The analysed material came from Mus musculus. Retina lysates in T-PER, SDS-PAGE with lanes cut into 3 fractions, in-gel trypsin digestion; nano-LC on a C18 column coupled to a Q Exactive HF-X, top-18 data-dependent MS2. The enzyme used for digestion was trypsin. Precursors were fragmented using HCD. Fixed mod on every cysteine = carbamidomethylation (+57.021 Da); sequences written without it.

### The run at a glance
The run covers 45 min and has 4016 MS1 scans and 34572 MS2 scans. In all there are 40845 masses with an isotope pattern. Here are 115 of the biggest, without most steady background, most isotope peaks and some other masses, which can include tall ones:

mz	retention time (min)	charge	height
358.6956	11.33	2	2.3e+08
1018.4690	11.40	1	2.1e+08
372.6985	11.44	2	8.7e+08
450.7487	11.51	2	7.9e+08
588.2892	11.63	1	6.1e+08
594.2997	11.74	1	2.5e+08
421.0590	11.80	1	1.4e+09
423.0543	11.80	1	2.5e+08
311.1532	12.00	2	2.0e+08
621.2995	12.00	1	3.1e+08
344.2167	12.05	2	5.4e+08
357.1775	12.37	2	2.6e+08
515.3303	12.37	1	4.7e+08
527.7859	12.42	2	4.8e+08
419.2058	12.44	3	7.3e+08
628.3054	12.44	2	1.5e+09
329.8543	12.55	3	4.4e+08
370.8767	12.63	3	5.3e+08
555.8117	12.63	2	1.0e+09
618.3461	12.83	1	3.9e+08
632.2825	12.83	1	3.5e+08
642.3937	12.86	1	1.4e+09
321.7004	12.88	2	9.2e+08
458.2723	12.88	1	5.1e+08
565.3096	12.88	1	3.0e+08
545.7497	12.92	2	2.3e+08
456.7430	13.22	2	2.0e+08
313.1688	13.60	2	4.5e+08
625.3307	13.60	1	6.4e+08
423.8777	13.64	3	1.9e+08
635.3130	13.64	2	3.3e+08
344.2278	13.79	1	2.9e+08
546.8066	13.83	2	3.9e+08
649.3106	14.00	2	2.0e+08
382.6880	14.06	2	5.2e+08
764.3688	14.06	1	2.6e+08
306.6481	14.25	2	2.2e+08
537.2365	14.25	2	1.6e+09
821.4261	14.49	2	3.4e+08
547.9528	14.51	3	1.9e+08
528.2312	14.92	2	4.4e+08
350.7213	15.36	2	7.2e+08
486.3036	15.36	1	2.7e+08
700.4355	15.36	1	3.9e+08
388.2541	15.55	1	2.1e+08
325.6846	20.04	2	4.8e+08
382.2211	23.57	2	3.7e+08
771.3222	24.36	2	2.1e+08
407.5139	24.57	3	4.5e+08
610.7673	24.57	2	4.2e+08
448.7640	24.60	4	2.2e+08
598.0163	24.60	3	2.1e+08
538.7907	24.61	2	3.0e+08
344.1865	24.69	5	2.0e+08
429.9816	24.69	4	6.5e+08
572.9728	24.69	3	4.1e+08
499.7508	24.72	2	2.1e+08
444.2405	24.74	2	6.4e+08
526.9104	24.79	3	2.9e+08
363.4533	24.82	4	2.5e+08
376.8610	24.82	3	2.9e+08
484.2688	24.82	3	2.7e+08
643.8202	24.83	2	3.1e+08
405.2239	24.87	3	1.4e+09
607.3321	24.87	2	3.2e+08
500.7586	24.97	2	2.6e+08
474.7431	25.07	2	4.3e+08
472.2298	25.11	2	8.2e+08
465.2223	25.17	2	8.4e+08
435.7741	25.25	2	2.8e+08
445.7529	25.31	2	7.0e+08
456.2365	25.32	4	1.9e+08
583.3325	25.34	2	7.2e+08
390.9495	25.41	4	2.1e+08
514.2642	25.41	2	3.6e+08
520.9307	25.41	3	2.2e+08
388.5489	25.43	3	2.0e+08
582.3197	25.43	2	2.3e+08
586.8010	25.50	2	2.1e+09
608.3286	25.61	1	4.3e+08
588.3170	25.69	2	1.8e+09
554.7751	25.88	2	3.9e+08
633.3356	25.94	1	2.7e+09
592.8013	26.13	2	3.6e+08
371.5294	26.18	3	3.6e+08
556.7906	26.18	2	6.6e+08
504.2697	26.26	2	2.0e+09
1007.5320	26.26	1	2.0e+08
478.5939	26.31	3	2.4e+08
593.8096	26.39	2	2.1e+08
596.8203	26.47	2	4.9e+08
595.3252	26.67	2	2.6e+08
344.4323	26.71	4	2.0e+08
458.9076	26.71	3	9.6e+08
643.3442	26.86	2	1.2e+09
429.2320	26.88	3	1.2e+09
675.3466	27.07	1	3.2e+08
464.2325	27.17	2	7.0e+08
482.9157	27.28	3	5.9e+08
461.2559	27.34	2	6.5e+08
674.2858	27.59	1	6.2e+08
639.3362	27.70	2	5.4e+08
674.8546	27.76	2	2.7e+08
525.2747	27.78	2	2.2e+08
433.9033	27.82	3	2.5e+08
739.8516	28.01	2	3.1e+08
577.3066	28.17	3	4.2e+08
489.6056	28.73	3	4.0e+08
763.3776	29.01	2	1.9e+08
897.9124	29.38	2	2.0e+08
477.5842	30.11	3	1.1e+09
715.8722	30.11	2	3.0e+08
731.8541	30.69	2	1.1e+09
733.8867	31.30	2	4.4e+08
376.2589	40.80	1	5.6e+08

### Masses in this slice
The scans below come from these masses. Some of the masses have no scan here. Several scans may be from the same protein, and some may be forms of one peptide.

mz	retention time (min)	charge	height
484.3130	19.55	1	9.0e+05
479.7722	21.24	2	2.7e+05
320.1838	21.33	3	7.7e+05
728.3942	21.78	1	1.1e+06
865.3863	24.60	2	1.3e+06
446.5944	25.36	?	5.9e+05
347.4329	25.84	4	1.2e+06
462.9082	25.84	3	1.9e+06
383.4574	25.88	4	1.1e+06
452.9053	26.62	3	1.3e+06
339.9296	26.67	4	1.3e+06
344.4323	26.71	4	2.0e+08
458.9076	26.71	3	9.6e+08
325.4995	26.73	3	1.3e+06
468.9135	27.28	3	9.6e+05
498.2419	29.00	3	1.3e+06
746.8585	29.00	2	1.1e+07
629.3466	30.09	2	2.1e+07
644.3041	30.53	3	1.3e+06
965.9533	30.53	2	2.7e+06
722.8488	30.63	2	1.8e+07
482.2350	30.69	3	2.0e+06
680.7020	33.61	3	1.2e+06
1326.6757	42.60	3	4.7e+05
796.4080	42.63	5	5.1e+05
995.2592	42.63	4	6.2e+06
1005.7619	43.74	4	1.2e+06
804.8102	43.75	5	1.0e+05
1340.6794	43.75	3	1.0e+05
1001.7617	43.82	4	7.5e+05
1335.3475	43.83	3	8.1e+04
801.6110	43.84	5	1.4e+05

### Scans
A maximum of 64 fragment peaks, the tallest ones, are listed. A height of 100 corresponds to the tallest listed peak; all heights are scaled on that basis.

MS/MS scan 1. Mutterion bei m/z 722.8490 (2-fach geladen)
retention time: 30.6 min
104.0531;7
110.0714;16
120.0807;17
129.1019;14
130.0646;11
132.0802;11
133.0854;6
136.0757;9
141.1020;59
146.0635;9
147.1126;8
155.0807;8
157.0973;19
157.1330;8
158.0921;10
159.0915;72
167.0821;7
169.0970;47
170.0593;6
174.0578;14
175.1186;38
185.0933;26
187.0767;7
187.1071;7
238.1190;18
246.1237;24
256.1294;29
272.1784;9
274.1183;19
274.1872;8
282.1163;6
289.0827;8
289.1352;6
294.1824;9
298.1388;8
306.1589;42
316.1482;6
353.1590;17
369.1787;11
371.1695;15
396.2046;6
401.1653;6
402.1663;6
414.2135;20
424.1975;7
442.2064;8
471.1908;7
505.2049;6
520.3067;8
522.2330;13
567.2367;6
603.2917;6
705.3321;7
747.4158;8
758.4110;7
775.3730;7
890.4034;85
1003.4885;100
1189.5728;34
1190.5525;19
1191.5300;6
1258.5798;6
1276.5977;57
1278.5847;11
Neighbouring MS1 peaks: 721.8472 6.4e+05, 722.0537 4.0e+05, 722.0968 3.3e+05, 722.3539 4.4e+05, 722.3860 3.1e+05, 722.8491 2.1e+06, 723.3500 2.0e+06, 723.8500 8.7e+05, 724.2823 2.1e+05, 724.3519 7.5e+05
Peak labels: immonium M 104.0531, a2 141.1020, int(PS-CO) 157.0973, y1-NH3 158.0921, immonium W 159.0915, int(PS-H2O) 167.0821, b2 169.0970, y1 175.1186, int(PS) 185.0933, b3-H2O 238.1190, int(SW-CO) 246.1237, b3 256.1294, int(SW) 274.1183, y2-NH3 289.1352, y2 306.1589, int(PSW-H2O) 353.1590, int(IDT[Dehydrated]G) 369.1787, int(PSW) 371.1695, a4 414.2135, b4-H2O 424.1975, b4 442.2064, y4-NH3 505.2049, y4 522.2330, y7 775.3730, y8 890.4034, y9 1003.4885, y10 1189.5728, y11-H2O 1258.5798, y11 1276.5977
Suggested sequence: APSWIDT[Dehydrated]GLSEMR, probability 45% / APSWID[Dehydrated]TGLSEMR, probability 40% / something unlisted, probability 15%
The doubt is over which residue is modified.

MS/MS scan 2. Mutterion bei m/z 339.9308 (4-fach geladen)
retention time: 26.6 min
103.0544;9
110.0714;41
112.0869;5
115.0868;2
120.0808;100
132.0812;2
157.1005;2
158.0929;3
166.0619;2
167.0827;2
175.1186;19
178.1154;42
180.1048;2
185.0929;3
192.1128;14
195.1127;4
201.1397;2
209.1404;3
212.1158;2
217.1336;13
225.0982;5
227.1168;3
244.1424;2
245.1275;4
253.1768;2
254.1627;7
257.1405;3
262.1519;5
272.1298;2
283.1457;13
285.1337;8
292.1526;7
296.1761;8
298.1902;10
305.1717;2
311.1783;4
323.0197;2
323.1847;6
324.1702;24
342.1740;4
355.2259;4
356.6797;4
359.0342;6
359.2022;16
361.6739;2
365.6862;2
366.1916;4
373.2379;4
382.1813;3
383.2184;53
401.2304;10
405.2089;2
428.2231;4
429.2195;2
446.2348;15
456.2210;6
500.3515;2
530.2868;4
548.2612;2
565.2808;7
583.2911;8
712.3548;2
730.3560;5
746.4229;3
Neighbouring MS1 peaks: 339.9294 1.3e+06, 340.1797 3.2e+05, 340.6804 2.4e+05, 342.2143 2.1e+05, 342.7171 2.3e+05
Peak labels: -
Suggested sequence: none found

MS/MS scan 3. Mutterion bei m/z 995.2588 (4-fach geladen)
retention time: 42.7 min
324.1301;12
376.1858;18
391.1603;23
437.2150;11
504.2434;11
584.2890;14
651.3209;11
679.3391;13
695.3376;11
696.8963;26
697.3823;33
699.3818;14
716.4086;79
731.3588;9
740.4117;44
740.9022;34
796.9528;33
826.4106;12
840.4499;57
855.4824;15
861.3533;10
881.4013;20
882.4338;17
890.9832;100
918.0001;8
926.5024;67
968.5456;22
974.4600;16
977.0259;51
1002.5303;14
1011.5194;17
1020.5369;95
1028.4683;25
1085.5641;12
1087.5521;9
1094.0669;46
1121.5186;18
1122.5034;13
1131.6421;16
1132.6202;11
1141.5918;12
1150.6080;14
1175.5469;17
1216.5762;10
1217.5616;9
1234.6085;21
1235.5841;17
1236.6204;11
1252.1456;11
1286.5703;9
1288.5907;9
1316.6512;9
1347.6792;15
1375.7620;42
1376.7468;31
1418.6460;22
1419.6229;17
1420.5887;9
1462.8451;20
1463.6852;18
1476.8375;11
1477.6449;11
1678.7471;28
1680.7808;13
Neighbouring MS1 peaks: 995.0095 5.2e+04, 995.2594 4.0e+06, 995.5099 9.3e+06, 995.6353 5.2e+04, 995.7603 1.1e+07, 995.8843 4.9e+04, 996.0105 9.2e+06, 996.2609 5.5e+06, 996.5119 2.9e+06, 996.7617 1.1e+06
Peak labels: int(GEH) 324.1301, b3 376.1858, int(FDQ) 391.1603, int(GEHL) 437.2150, b4 504.2434, b5 651.3209, y11++ 696.8963, y6-NH3 699.3818, y6 716.4086, y12++ 740.4117, y13++ 796.9528, y7-NH3 855.4824, y15++ 890.9832, y16-NH3++ 918.0001, y16++ 926.5024, y17++ 977.0259, y18++ 1020.5369, y19-NH3++ 1085.5641, y19++ 1094.0669, b9 1121.5186, y9-NH3 1131.6421, y20++ 1150.6080, b10-H2O 1216.5762, b10-NH3 1217.5616, b10 1234.6085, b11 1347.6792, y11-NH3 1375.7620, b14 1678.7471
Suggested sequence: LFDQFFGEHLLESDLFSTATSLSPFYLRPPSFLR, probability 90%

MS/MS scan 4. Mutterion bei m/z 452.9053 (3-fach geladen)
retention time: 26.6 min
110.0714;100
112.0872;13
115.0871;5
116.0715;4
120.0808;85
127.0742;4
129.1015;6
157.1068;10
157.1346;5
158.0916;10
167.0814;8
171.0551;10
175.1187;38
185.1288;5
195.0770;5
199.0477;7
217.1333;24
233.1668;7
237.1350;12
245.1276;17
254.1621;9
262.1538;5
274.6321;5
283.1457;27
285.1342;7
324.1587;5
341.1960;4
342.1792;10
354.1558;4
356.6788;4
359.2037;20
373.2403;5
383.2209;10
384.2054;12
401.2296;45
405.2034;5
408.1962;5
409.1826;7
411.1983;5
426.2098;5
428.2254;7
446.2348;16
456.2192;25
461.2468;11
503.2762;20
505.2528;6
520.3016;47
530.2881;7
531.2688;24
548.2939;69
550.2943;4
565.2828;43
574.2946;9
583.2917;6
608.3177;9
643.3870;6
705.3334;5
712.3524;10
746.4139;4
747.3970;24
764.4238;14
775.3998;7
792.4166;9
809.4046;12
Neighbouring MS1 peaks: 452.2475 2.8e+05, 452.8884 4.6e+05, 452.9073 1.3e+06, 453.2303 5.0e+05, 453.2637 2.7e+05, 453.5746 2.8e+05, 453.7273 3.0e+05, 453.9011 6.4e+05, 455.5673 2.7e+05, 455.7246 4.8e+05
Peak labels: immonium H 110.0714, immonium R-NH3 112.0872, immonium F 120.0808, y1-H2O 157.1068, y1-NH3 158.0916, int(S[Dehydrated]P) 167.0814, y1 175.1187, b2-NH3 237.1350, y2-NH3 245.1276, b2 254.1621, y2 262.1538, y5-NH3++ 274.6321, y5++ 283.1457, int(FH) 285.1342, y3-H2O 341.1960, y3-NH3 342.1792, int(FHS[Dehydrated]) 354.1558, y6++ 356.6788, y3 359.2037, b3-H2O 383.2209, b3-NH3 384.2054, b3 401.2296, y7++ 405.2034, y4-NH3 411.1983, y4 428.2254, a4 520.3016, b4-H2O 530.2881, b4-NH3 531.2688, b4 548.2939, y5 565.2828, y6 712.3524, a6 764.4238, b6-NH3 775.3998, b6 792.4166, y7 809.4046
Suggested sequence: RPFFPFHS[Dehydrated]PSR, probability 85% / something unlisted, probability 15%

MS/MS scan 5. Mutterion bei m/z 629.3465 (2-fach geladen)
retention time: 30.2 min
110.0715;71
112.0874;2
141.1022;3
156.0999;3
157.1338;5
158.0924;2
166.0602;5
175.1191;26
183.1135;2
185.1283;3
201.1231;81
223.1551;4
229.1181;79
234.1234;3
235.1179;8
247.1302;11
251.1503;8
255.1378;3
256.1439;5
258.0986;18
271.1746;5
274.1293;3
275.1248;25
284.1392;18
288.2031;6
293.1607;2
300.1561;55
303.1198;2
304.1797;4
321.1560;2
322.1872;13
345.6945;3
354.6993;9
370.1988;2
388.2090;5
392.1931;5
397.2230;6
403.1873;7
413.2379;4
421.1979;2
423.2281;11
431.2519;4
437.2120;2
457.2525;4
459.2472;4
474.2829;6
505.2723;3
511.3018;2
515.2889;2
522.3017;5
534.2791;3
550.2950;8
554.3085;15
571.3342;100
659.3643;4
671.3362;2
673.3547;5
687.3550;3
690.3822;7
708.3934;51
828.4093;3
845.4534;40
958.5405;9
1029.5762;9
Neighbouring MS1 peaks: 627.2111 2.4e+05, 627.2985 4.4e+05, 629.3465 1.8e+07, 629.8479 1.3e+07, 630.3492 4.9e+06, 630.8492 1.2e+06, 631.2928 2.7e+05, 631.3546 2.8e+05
Peak labels: immonium H 110.0715, immonium R-NH3 112.0874, int(IA-CO) 157.1338, y1-NH3 158.0924, y1 175.1191, int(IA) 185.1283, a2 201.1231, int(IH-CO) 223.1551, b2 229.1181, int(HP) 235.1179, int(HH-CO) 247.1302, int(IH) 251.1503, int(PW-CO) 256.1439, y2-NH3 271.1746, int(HH) 275.1248, int(PW) 284.1392, y2 288.2031, b3 300.1561, int(AIH) 322.1872, y5++ 354.6993, int(IHH) 388.2090, int(PWI) 397.2230, b4 413.2379, int(HPW) 421.1979, y6++ 423.2281, y3-NH3 457.2525, int(AIHH) 459.2472, y3 474.2829, y8++ 515.2889, a5 522.3017, int(HPWI) 534.2791, b5 550.2950, y4-NH3 554.3085, y4 571.3342, a6 659.3643, b6 687.3550, y5 708.3934, y6 845.4534, y7 958.5405, y8 1029.5762
Suggested sequence: DIAIHHPWIR, probability 99%

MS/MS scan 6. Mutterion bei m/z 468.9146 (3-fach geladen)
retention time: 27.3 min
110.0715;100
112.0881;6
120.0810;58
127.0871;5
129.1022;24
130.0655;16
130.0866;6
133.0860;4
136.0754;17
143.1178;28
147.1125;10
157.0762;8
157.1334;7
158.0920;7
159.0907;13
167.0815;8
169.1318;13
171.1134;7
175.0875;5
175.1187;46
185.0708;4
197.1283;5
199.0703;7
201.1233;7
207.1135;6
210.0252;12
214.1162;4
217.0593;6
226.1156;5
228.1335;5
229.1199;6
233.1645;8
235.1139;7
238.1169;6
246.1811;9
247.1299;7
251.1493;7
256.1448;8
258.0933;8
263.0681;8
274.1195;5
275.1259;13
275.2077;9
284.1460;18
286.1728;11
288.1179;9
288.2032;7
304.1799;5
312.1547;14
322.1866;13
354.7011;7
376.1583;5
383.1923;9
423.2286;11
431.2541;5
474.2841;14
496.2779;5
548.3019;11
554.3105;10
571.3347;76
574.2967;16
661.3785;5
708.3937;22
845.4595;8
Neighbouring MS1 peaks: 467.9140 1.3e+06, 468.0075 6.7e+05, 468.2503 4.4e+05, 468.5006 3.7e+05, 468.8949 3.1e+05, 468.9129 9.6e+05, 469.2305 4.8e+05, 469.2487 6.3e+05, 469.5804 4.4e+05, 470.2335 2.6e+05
Compared with scan 5, this peptide measures about 147.04 Da heavier. Shared peaks include scan 5's y1, y2, y3, y4, y5, y5++, y6 and y6++. Shifted by that mass: that scan's b2 to 376.1583 (b3 here).
Peak labels: immonium H 110.0715, immonium R-NH3 112.0881, y1-NH3 158.0920, immonium W 159.0907, y1 175.1187, b2-CH4SO 199.0703, int(DI-CO) 201.1233, int(DI) 229.1199, int(HH-CO) 247.1299, int(IH) 251.1493, b2 263.0681, int(HH) 275.1259, y4++ 286.1728, y2 288.2032, b3-CH4SO 312.1547, int(AIH) 322.1866, y5++ 354.7011, b3 376.1583, b4-CH4SO 383.1923, y6++ 423.2286, y3 474.2841, b5-CH4SO 496.2779, y4-NH3 554.3105, y4 571.3347, y5 708.3937, y6 845.4595
Suggested sequence: M[Oxidation]DIAIHHPWIR, probability 90%

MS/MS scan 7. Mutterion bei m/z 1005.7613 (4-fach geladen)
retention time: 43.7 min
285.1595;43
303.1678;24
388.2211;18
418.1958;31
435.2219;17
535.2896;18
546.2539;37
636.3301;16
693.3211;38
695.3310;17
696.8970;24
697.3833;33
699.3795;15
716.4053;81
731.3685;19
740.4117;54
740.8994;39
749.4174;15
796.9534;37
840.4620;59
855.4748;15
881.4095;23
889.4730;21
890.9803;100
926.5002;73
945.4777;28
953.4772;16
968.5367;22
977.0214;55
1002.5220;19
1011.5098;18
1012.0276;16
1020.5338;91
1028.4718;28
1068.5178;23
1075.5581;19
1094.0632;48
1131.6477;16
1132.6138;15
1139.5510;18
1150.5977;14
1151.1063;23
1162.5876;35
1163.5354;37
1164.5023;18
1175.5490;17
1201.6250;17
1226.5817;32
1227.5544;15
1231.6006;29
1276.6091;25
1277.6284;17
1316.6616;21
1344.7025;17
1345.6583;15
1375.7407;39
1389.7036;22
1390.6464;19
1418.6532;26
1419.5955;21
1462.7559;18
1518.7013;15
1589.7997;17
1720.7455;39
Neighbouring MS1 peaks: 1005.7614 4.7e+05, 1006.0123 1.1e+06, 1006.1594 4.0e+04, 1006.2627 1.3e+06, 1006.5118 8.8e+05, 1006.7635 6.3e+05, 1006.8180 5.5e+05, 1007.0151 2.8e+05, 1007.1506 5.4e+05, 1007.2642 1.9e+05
Against scan 3, this peptide measures about 42.01 Da heavier. Shared peaks include that scan's y11++, y12++, y13++, y15++, y16++, y17++, y18++ and y19++. Shifted by that mass: scan 3's b3 to 418.1958, b4 to 546.2539, b5 to 693.3211, b9 to 1163.5354, b10 to 1276.6091.
Peak labels: b2-H2O 285.1595, b2 303.1678, b3 418.1958, b4 546.2539, b5 693.3211, y11++ 696.8970, y6-NH3 699.3795, y6 716.4053, y12++ 740.4117, y13++ 796.9534, y14++ 840.4620, y7-NH3 855.4748, y15++ 890.9803, y16++ 926.5002, y17-NH3++ 968.5367, y17++ 977.0214, y18-NH3++ 1012.0276, y18++ 1020.5338, y19++ 1094.0632, y9-NH3 1131.6477, b9 1163.5354, y31+++ 1201.6250, b10 1276.6091, y11-NH3 1375.7407, b11 1389.7036, y12-NH3 1462.7559, b12 1518.7013
Suggested sequence: [Acetyl]-LFDQFFGEHLLESDLFSTATSLSPFYLRPPSFLR, probability 90%

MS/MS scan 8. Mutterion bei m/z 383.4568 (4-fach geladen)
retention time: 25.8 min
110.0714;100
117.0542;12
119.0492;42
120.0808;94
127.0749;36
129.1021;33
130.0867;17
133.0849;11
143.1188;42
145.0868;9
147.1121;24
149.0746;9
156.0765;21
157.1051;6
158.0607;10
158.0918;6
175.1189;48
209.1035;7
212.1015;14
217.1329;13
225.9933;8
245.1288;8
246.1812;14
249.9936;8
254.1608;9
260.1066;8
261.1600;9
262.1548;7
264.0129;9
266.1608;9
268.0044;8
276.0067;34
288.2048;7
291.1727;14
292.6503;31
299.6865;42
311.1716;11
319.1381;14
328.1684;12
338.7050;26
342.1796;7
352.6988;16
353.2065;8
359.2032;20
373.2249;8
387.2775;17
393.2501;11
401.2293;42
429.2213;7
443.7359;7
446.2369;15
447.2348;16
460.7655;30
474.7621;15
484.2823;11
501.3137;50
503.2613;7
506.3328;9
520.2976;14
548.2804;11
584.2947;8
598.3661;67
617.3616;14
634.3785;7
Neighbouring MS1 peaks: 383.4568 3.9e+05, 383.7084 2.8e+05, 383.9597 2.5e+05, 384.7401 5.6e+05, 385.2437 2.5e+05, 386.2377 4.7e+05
Compared with scan 4, this peptide measures about 174.10 Da heavier. The peaks in common include scan 4's y1, y2 and y3.
Peak labels: immonium H 110.0714, immonium F 120.0808, y1-NH3 158.0918, y1 175.1189, y2-NH3 245.1288, y2 262.1548, y3-NH3 342.1796, b5++ 352.6988, y3 359.2032, b6++ 401.2293, y4 446.2369, b7++ 474.7621
Suggested sequence: RRPFFPFHSPSR, probability 99%

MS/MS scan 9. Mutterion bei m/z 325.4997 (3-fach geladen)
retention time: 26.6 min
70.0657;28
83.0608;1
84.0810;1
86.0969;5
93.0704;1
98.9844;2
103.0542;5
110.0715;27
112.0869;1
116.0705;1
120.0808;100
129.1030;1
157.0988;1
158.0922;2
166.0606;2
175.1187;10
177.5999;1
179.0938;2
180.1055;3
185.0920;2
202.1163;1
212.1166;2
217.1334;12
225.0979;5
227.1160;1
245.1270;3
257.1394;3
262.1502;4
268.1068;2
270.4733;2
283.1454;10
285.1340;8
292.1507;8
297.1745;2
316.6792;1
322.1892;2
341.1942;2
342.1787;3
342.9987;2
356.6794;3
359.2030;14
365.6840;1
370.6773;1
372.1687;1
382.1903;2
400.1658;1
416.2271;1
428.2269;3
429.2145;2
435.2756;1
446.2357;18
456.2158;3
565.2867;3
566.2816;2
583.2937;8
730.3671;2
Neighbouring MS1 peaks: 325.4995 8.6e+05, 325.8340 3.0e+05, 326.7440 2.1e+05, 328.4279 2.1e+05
Against scan 8, this peptide measures about 556.32 Da lighter. The peaks in common include scan 8's y1, y2, y3 and y4.
Peak labels: immonium P 70.0657, immonium H 110.0715, immonium R-NH3 112.0869, immonium F 120.0808, int(SP-CO) 157.0988, y1-NH3 158.0922, y1 175.1187, y3++ 180.1055, int(SP) 185.0920, a2 217.1334, int(HS) 225.0979, b2-H2O 227.1160, b2 245.1270, int(FH-CO) 257.1394, y2 262.1502, y5-H2O++ 283.1454, int(FH) 285.1340, y5++ 292.1507, y3-H2O 341.1942, y3-NH3 342.1787, y6-H2O++ 356.6794, y3 359.2030, y6++ 365.6840, int(FHS) 372.1687, y4-H2O 428.2269, y4 446.2357, y5-H2O 565.2867, y5 583.2937, y6 730.3671
Suggested sequence: FPFHSPSR, probability 99%

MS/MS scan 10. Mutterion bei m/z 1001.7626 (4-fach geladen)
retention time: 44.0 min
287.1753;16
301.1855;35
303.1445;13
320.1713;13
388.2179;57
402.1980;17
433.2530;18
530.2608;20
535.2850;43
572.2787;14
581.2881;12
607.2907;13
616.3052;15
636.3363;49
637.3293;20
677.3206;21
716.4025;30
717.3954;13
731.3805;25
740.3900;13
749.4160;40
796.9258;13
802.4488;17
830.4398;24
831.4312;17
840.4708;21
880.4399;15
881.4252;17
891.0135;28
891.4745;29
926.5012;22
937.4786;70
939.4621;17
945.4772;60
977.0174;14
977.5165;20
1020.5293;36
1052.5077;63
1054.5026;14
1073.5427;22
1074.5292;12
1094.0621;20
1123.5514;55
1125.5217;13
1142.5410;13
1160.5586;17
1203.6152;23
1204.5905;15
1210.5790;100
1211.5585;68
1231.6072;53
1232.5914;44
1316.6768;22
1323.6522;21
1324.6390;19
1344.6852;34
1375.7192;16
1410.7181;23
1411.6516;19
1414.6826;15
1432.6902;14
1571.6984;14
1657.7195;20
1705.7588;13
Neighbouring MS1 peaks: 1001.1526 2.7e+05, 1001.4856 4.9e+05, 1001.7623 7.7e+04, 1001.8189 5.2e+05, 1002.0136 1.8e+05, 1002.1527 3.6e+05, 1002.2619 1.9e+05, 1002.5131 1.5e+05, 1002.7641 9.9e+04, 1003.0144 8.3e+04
Peak labels: b2 287.1753, b3 402.1980, b4 530.2608, b5 677.3206, y6 716.4025, y12++ 740.3900, y14++ 840.4708, b7 881.4252, y16++ 926.5012, y17++ 977.0174, y17++ iso1 977.5165, y18++ 1020.5293, y19++ 1094.0621, y11-NH3 1375.7192
Suggested sequence: [Delta:H(2)C(2)]-LFDQFFGEHLLESDLFSTATSLSPFYLRPPSFLR, probability 35% / something unlisted, probability 65%

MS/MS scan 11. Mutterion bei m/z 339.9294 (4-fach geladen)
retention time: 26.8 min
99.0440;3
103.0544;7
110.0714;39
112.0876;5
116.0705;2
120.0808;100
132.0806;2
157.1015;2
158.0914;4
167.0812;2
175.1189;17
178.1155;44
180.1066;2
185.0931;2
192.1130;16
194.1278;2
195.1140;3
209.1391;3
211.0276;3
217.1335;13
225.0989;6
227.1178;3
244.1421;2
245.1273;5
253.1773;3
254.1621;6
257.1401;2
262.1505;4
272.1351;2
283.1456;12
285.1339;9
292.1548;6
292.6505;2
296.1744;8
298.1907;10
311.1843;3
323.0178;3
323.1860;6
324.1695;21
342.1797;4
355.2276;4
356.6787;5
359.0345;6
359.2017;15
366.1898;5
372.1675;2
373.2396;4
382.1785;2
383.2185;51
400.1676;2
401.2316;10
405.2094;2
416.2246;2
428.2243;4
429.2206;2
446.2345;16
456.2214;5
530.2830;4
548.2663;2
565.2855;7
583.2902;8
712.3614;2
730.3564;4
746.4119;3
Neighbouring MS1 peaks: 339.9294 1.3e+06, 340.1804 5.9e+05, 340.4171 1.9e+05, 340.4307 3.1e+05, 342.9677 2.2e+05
The same neutral mass and time as scan 4, whose y2, y3, y4, y5, y5++, y6, y6++ and y7++ recur. So this is probably the same peptide, though this scan can't settle it alone.
Peak labels: -
Suggested sequence: none found

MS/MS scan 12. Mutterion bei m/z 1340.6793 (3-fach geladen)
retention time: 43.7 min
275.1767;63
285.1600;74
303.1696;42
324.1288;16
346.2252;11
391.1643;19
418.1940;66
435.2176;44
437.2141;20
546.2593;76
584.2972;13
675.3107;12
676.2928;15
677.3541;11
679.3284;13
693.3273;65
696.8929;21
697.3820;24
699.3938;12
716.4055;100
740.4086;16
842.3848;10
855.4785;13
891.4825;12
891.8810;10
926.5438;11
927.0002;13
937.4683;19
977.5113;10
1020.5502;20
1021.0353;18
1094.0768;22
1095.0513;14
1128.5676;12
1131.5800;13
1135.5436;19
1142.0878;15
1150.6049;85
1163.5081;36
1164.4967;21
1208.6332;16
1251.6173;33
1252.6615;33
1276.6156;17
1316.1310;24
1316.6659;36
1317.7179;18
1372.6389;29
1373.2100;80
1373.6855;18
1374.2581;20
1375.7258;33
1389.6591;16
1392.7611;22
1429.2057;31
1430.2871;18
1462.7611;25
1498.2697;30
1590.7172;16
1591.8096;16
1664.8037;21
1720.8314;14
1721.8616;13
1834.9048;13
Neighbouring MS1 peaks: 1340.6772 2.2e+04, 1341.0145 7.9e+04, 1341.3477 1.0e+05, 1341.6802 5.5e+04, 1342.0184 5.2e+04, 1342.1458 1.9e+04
Peak labels: a2 275.1767, b2-H2O 285.1600, b2 303.1696, int(GEH) 324.1288, b3 418.1940, int(GEHL) 437.2141, b4 546.2593, b5-H2O 675.3107, b5-NH3 676.2928, b5 693.3273, y11++ 696.8929, y6-NH3 699.3938, y6 716.4055, y12++ 740.4086, y7-NH3 855.4785, y18++ 1020.5502, y19++ 1094.0768, y20++ 1150.6049, b9 1163.5081, b10 1276.6156, b11-NH3 1372.6389, y11-NH3 1375.7258, b11 1389.6591, y11 1392.7611, y12-NH3 1462.7611
Suggested sequence: [Acetyl]-LFDQFFGEHLLESDLFSTATSLSPFYLRPPSFLR, probability 40% / something unlisted, probability 60%

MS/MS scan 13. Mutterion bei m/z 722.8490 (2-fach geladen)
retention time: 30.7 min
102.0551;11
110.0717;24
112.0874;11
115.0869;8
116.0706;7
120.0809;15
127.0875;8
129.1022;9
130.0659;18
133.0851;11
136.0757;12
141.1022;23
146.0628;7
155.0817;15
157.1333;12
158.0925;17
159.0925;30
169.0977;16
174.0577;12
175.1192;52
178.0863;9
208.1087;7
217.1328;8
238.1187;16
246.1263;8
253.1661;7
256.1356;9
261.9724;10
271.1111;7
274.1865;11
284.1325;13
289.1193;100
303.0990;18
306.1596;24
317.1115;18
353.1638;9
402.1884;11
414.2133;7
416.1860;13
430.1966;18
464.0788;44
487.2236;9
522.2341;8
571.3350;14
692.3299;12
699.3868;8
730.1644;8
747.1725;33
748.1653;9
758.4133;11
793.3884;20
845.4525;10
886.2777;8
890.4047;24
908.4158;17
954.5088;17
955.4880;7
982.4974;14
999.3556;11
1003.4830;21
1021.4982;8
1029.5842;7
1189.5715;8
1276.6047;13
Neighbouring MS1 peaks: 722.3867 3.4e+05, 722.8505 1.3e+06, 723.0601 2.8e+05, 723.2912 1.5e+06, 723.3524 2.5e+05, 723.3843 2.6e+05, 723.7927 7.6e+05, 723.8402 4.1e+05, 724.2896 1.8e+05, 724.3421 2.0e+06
Peak labels: immonium E 102.0551, immonium R-NH3 112.0874, a2 141.1022, y1-NH3 158.0925, immonium W 159.0925, b2 169.0977, y1 175.1192, b3-H2O 238.1187, y2 306.1596, y4 522.2341, y7 793.3884, y8 890.4047, y9 1003.4830, y10 1189.5715, y11 1276.6047
Suggested sequence: APSWID[Dehydrated]TGLSEMR, probability 80% / something unlisted, probability 20%

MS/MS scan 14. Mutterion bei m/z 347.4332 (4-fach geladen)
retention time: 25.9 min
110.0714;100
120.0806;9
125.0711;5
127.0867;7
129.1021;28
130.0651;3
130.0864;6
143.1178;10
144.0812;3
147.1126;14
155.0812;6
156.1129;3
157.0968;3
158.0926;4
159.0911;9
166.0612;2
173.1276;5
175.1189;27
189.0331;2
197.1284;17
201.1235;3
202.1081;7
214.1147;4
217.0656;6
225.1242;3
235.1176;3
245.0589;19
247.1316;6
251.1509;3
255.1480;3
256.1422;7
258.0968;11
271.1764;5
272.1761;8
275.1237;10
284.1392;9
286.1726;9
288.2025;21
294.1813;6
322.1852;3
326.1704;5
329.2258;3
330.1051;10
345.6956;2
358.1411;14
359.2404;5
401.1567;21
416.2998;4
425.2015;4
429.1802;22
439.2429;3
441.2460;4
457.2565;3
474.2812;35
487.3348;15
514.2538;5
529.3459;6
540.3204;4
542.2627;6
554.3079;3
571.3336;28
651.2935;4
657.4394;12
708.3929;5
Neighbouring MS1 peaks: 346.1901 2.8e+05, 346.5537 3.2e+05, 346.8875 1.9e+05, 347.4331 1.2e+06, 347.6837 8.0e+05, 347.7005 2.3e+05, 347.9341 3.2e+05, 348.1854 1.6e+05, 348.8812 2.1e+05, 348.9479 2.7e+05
Compared with scan 6, the neutral mass is about 18.02 Da lighter. Shared peaks include scan 6's y1, y2, y3, y4, y4++ and y5. Shifted by that mass: that scan's b3 to 358.1411.
Peak labels: immonium H 110.0714, y1-NH3 158.0926, immonium W 159.0911, y1 175.1189, a2 217.0656, int(HP) 235.1176, b2 245.0589, int(HH-CO) 247.1316, int(IH) 251.1509, int(PW-CO) 256.1422, y2-NH3 271.1764, int(HH) 275.1237, int(PW) 284.1392, y4++ 286.1726, y2 288.2025, int(AIH) 322.1852, b3 358.1411, b4 429.1802, y3-NH3 457.2565, y3 474.2812, b5 542.2627, y4-NH3 554.3079, y4 571.3336, y5 708.3929
Suggested sequence: M[Oxidation]D[Dehydrated]IAIHHPWIR, probability 90%

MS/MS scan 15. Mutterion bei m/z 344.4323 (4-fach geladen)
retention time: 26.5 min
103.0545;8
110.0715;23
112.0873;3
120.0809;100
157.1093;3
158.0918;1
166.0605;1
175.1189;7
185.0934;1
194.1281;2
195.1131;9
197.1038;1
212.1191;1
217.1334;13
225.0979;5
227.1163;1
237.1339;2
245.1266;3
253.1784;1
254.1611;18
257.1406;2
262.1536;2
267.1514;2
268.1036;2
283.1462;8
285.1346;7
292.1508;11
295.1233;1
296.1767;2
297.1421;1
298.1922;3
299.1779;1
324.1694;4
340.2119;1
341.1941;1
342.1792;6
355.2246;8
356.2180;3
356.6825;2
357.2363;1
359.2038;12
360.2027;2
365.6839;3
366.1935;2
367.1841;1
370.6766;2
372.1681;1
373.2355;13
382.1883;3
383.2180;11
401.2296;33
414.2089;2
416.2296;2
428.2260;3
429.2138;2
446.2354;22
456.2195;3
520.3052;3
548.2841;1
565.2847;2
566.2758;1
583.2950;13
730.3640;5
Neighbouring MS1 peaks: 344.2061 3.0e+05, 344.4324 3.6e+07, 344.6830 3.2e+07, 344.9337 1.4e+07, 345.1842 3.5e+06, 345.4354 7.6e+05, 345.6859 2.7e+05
Compared with scan 4, the neutral mass is about 18.01 Da heavier. Shared peaks include that scan's b2, b3, y1, y2 and y3. Moved by the same mass, divided by the ion's charge: that scan's y4 to 446.2354, y5 to 583.2950, y5++ to 292.1508, y6 to 730.3640, y6++ to 365.6839.
Peak labels: immonium H 110.0715, immonium R-NH3 112.0873, immonium F 120.0809, y1-H2O 157.1093, y1-NH3 158.0918, y1 175.1189, int(SP) 185.0934, int(HS-CO) 197.1038, int(HS) 225.0979, b2-NH3 237.1339, y2-NH3 245.1266, b2 254.1611, int(FH-CO) 257.1406, y2 262.1536, y5-H2O++ 283.1462, int(FH) 285.1346, y5++ 292.1508, y3-H2O 341.1941, y3-NH3 342.1792, y6-H2O++ 356.6825, y3 359.2038, y6++ 365.6839, int(FHS) 372.1681, a3 373.2355, int(PFH) 382.1883, b3-H2O 383.2180, b3 401.2296, y7++ 414.2089, y4-H2O 428.2260, y4-NH3 429.2138, y4 446.2354, b9-H2O++ 548.2841, y5-H2O 565.2847, int(PFHSP) 566.2758, y5 583.2950, y6 730.3640
Suggested sequence: RPFFPFHSPSR, probability 99%

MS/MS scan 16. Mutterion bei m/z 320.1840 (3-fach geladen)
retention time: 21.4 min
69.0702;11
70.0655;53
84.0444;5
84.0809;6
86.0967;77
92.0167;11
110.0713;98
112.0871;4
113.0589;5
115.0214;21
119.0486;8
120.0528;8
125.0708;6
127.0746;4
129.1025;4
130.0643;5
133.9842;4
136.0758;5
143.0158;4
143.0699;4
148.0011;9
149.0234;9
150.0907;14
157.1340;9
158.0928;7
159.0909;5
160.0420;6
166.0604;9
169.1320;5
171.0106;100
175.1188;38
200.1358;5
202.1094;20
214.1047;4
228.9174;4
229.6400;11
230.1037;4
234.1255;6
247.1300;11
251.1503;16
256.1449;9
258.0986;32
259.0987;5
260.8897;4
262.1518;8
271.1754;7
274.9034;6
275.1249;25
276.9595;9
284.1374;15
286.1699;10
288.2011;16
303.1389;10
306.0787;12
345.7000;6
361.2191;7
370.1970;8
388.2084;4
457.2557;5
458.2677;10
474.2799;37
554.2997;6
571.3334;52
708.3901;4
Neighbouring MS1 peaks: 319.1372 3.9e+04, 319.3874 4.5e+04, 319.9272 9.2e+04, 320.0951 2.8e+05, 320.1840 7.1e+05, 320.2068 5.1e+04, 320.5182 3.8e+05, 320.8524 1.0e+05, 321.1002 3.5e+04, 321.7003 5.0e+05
Relative to scan 5, the neutral mass is about 299.15 Da lighter. Shared peaks include scan 5's y1, y2, y3, y4 and y5. Shifted by that mass: that scan's b5 to 251.1503 (b2 here), b6 to 388.2084 (b3 here).
Peak labels: immonium P 70.0655, immonium L/I 86.0967, immonium H 110.0713, immonium R-NH3 112.0871, y1-NH3 158.0928, immonium W 159.0909, y1 175.1188, b4-H2O++ 234.1255, int(HH-CO) 247.1300, b2 251.1503, int(PW-CO) 256.1449, y2-NH3 271.1754, int(HH) 275.1249, int(PW) 284.1374, y4++ 286.1699, y2 288.2011, b3-H2O 370.1970, b3 388.2084, y3-NH3 457.2557, y3 474.2799, y4-NH3 554.2997, y4 571.3334, y5 708.3901
Suggested sequence: IHHPWIR, probability 99%

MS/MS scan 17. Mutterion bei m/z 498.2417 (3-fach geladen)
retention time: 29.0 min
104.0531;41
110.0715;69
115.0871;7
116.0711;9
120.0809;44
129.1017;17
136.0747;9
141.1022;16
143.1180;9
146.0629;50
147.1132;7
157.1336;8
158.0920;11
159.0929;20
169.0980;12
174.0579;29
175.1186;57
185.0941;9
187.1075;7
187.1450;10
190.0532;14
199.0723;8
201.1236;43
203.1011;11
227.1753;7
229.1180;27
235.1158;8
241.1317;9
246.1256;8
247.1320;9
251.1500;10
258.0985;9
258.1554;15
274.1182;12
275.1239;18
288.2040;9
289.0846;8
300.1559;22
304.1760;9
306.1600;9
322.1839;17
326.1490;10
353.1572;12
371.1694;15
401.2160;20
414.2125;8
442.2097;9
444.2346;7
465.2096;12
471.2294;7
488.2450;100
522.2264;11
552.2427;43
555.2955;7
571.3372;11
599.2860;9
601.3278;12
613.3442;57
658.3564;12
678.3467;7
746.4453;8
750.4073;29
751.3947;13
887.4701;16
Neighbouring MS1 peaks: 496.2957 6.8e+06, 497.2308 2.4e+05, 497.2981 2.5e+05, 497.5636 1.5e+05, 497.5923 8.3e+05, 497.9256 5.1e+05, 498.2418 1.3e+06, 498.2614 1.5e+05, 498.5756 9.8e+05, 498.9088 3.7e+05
Peak labels: immonium M 104.0531, a2 141.1022, y1-NH3 158.0920, immonium W 159.0929, b2 169.0980, y1 175.1186, y2-CH4SO 258.1554, y3-CH4SO 401.2160, a4 414.2125, b4 442.2097, y3 465.2096, y4-CH4SO 488.2450, y4 552.2427, b5 555.2955, y5-CH4SO 601.3278, y6-CH4SO 658.3564
Suggested sequence: APSWIDTGLSE[Methyl]M[Oxidation]R, probability 90%

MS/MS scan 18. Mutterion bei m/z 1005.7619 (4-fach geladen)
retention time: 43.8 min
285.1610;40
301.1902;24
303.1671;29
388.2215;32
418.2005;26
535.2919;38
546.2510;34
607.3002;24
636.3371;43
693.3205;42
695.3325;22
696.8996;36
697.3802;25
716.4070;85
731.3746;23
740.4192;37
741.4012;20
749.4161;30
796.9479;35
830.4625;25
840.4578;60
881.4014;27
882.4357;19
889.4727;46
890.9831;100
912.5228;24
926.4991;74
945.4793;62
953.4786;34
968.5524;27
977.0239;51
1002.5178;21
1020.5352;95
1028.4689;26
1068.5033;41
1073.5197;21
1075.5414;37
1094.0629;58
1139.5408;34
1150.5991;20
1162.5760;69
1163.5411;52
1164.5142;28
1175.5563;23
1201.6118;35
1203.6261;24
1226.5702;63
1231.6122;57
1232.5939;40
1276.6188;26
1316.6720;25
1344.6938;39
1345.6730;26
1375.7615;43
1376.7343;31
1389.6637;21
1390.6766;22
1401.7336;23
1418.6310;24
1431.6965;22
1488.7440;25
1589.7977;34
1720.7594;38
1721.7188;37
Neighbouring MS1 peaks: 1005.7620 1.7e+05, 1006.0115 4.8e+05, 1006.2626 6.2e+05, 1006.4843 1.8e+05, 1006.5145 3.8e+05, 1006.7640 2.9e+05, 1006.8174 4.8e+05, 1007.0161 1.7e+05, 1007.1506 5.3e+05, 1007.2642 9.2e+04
The same precursor as scan 7 and at about the same time. Recurring here: scan 7's y13++, y14++, y15++, y16++, y17++, y18++, y19++ and y31+++.
Peak labels: b2-H2O 285.1610, b2 303.1671, b3 418.2005, b4 546.2510, b5 693.3205, b11++ 695.3325, y11++ 696.8996, y6 716.4070, y12++ 740.4192, y13++ 796.9479, y14++ 840.4578, y15++ 890.9831, y16++ 926.4991, y8-NH3 968.5524, y17++ 977.0239, y18++ 1020.5352, y19++ 1094.0629, y20++ 1150.5991, y31+++ 1201.6118, b10 1276.6188, y11-NH3 1375.7615, b11 1389.6637, b11 iso1 1390.6766, y26-H2O++ 1488.7440, b14 1720.7594
Suggested sequence: [Acetyl]-LFDQFFGEHLLESDLFSTATSLSPFYLRPPSFLR, probability 80% / something unlisted, probability 20%

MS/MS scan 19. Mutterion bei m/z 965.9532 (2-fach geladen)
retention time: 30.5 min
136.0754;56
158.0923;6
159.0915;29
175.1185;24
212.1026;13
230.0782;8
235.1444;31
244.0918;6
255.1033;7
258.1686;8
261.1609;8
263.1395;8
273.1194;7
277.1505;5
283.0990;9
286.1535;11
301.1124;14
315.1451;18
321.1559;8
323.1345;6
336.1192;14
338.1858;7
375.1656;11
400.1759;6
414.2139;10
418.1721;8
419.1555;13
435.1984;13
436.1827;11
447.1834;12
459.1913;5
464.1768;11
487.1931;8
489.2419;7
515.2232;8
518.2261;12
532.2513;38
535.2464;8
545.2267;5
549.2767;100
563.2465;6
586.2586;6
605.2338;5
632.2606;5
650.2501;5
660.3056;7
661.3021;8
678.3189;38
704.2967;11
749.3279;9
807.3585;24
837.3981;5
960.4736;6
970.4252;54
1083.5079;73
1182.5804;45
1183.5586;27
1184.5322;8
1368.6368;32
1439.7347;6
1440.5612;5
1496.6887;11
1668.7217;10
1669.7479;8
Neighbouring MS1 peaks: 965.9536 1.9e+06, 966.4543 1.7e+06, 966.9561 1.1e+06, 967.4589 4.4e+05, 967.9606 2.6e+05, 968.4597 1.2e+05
Peak labels: immonium Y 136.0754, y1-NH3 158.0923, immonium W 159.0915, y1 175.1185, int(PN) 212.1026, int(GDG) 230.0782, a2 235.1444, int(DGA) 244.0918, b2 263.1395, int(WV) 286.1535, int(GDGA) 301.1124, int(GAW) 315.1451, y2-NH3 321.1559, int(YGD) 336.1192, y2 338.1858, int(PNY) 375.1656, int(GAWV) 414.2139, y3-NH3 435.1984, y4-NH3 532.2513, a6 535.2464, b6-H2O 545.2267, y4 549.2767, b6 563.2465, y5-H2O 660.3056, y5-NH3 661.3021, y5 678.3189, b7 749.3279, y6 807.3585, y7 970.4252, y8 1083.5079, y9 1182.5804, y10 1368.6368, y12 1496.6887
Suggested sequence: VYGDGAWVLYEEPNYR, probability 99%

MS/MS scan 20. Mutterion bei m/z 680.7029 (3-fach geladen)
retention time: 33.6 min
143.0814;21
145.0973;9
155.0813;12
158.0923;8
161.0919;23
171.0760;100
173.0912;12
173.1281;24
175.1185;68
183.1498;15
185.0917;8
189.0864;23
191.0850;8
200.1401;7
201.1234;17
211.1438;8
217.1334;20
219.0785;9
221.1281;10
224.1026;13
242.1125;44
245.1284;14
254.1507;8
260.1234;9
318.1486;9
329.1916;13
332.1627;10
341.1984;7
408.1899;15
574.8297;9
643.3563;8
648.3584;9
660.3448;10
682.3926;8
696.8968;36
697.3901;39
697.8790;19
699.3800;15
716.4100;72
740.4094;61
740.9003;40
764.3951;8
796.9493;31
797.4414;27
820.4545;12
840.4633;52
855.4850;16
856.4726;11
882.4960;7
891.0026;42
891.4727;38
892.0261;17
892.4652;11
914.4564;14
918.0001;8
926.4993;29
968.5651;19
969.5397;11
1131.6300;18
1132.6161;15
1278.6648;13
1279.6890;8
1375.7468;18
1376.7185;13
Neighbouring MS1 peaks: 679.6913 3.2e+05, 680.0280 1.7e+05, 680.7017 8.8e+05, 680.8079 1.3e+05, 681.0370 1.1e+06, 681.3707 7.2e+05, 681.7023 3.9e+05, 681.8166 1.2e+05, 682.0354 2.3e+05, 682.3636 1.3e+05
Compared with scan 3, this peptide measures about 1937.92 Da lighter. Shared peaks include scan 3's y6, y11++, y12++, y13++, y15++ and y16++.
Peak labels: int(TA-CO) 145.0973, int(TA-H2O) 155.0813, y1-NH3 158.0923, a2 161.0919, b2-H2O 171.0760, int(TA) 173.0912, int(SL-CO) 173.1281, y1 175.1185, int(SP) 185.0917, b2 189.0864, int(SL) 201.1234, int(PF-CO) 217.1334, b3-H2O 242.1125, int(PF) 245.1284, b3 260.1234, int(PFY) 408.1899, y9++ 574.8297, y10++ 648.3584, y11++ 696.8968, y6-NH3 699.3800, y6 716.4100, y12++ 740.4094, y13++ 796.9493, y14++ 840.4633, y7-NH3 855.4850, y15++ 891.0026, y16-NH3++ 918.0001, y16++ 926.4993, y8-NH3 968.5651, y9-NH3 1131.6300, y11-NH3 1375.7468
Suggested sequence: STATSLSPFYLRPPSFLR, probability 99%

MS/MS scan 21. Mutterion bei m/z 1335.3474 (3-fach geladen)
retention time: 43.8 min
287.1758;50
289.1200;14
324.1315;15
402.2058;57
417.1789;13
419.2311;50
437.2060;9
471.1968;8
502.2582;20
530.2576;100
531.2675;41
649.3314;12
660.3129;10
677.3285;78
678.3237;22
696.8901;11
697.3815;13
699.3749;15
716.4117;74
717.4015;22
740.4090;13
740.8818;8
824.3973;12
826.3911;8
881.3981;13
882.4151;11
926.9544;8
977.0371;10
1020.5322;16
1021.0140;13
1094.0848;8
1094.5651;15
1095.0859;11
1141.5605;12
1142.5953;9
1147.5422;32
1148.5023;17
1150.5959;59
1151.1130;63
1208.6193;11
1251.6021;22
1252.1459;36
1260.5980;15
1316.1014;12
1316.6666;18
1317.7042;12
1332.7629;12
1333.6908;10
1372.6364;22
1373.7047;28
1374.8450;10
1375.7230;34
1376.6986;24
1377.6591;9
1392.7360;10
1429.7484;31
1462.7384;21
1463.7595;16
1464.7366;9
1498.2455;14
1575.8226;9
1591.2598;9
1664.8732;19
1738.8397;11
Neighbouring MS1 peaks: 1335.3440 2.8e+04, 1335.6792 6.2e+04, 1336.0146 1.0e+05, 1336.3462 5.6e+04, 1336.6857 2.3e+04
Peak labels: b2 287.1758, int(GEH) 324.1315, b3 402.2058, int(FGEH) 471.1968, b4 530.2576, a5 649.3314, b5-NH3 660.3129, b5 677.3285, y11++ 696.8901, y6-NH3 699.3749, y6 716.4117, y12++ 740.4090, b6 824.3973, y17++ 977.0371, y18++ 1020.5322, y19++ 1094.0848, b9 1147.5422, b10 1260.5980, b11 1373.7047
Suggested sequence: [Delta:H(2)C(2)]-LFDQFFGEHLLESDLFSTATSLSPFYLRPPSFLR, probability 40% / something unlisted, probability 60%

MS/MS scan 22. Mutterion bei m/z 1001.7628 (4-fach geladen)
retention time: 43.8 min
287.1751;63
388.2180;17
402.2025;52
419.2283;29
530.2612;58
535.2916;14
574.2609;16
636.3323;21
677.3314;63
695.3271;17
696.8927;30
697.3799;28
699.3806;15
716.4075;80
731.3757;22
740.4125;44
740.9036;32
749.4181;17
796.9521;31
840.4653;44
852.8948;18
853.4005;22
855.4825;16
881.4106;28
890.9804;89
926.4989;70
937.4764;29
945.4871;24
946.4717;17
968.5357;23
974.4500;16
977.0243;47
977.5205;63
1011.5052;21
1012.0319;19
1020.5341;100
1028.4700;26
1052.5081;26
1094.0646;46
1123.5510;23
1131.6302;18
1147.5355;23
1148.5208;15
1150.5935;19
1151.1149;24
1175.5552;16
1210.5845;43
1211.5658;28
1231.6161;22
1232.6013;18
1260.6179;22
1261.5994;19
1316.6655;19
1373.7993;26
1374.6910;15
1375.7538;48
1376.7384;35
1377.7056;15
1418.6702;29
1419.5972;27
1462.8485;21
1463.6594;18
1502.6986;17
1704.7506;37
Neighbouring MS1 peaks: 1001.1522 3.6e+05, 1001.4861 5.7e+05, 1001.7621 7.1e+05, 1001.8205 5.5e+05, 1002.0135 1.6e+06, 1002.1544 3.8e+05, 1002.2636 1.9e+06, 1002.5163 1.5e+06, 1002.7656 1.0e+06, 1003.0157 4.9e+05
Relative to scan 3, the neutral mass is about 26.02 Da heavier. Shared peaks include that scan's y11++, y12++, y13++, y15++, y16++, y17++, y18++ and y19++. Shifted by that mass: that scan's b3 to 402.2025, b4 to 530.2612, b5 to 677.3314, b9 to 1147.5355, b10 to 1260.6179.
Peak labels: b2 287.1751, b3 402.2025, b4 530.2612, b9++ 574.2609, b5 677.3314, y11++ 696.8927, y6-NH3 699.3806, y6 716.4075, y12++ 740.4125, y13++ 796.9521, y14++ 840.4653, b14++ 852.8948, b14++ iso1 853.4005, y7-NH3 855.4825, b7 881.4106, y15++ 890.9804, y16++ 926.4989, y17-NH3++ 968.5357, b16-NH3++ 974.4500, y17++ 977.0243, y17++ iso1 977.5205, y18-NH3++ 1012.0319, y18++ 1020.5341, y19++ 1094.0646, y9-NH3 1131.6302, b9 1147.5355, a10 1232.6013, b10 1260.6179, y11-NH3 1375.7538
Suggested sequence: [Delta:H(2)C(2)]-LFDQFFGEHLLESDLFSTATSLSPFYLRPPSFLR, probability 90%

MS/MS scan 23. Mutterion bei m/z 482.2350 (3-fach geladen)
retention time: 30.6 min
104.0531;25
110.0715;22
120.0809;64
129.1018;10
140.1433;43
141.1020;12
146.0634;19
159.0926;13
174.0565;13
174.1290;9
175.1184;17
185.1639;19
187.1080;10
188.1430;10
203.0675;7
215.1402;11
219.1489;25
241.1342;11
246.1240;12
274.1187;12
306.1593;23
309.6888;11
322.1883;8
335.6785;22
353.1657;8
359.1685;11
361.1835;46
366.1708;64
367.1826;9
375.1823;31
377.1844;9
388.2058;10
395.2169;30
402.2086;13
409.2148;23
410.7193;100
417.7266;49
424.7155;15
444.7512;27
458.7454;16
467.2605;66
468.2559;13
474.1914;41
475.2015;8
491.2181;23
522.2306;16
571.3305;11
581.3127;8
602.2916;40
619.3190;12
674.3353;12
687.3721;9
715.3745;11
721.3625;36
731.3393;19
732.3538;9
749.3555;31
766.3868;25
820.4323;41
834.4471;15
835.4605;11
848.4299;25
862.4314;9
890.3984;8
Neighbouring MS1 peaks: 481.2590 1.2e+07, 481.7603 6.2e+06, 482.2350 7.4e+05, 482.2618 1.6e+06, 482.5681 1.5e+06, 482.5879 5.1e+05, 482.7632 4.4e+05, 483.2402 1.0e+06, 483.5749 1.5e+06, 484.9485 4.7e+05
Peak labels: -
Suggested sequence: no reliable match

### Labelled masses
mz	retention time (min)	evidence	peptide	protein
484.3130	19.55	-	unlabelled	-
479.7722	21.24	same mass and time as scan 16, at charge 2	IHHPWIR	Cryab
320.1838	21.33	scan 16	IHHPWIR	Cryab
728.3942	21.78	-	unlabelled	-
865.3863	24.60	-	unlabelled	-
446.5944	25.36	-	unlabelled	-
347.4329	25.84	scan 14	M[Oxidation]D[Dehydrated]IAIHHPWIR	Cryab
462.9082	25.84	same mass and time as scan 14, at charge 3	M[Oxidation]D[Dehydrated]IAIHHPWIR	Cryab
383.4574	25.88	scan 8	RRPFFPFHSPSR	Cryab
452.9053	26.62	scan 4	RPFFPFHS[Dehydrated]PSR	Cryab
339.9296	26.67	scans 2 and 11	unlabelled	-
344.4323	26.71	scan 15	RPFFPFHSPSR	Cryab
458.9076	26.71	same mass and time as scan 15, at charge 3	RPFFPFHSPSR	Cryab
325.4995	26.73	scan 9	FPFHSPSR	Cryab
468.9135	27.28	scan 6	M[Oxidation]DIAIHHPWIR	Cryab
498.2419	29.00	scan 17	APSWIDTGLSE[Methyl]M[Oxidation]R	Cryab
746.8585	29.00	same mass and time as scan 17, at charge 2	APSWIDTGLSE[Methyl]M[Oxidation]R	Cryab
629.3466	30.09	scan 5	DIAIHHPWIR	Cryab
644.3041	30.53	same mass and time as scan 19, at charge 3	VYGDGAWVLYEEPNYR	Crygn
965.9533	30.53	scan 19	VYGDGAWVLYEEPNYR	Crygn
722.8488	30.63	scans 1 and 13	APSWID[Dehydrated]TGLSEMR (uncertain)	Cryab, if the peptide is right
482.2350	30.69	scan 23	unlabelled	-
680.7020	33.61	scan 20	STATSLSPFYLRPPSFLR	Cryab
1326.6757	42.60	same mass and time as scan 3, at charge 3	LFDQFFGEHLLESDLFSTATSLSPFYLRPPSFLR	Cryab
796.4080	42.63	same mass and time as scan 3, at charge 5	LFDQFFGEHLLESDLFSTATSLSPFYLRPPSFLR	Cryab
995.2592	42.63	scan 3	LFDQFFGEHLLESDLFSTATSLSPFYLRPPSFLR	Cryab
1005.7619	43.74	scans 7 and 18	[Acetyl]-LFDQFFGEHLLESDLFSTATSLSPFYLRPPSFLR	Cryab
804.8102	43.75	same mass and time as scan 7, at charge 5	[Acetyl]-LFDQFFGEHLLESDLFSTATSLSPFYLRPPSFLR	Cryab
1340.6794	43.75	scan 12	[Acetyl]-LFDQFFGEHLLESDLFSTATSLSPFYLRPPSFLR (only a guess)	Cryab, if the peptide is right
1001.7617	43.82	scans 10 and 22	[Delta:H(2)C(2)]-LFDQFFGEHLLESDLFSTATSLSPFYLRPPSFLR	Cryab
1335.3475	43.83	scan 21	[Delta:H(2)C(2)]-LFDQFFGEHLLESDLFSTATSLSPFYLRPPSFLR (only a guess)	Cryab, if the peptide is right
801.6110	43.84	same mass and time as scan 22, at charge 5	[Delta:H(2)C(2)]-LFDQFFGEHLLESDLFSTATSLSPFYLRPPSFLR	Cryab

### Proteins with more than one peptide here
- Scans 1, 3, 4, 5, 6, 7, 8, 9, 14, 15, 16, 17, 20 and 22: 9 peptides of Alpha-crystallin B chain (Cryab, P23927). These scans cover residues 1-69 of its 175 residues. Scans 10, 12, 13, 18 and 21 may belong here too.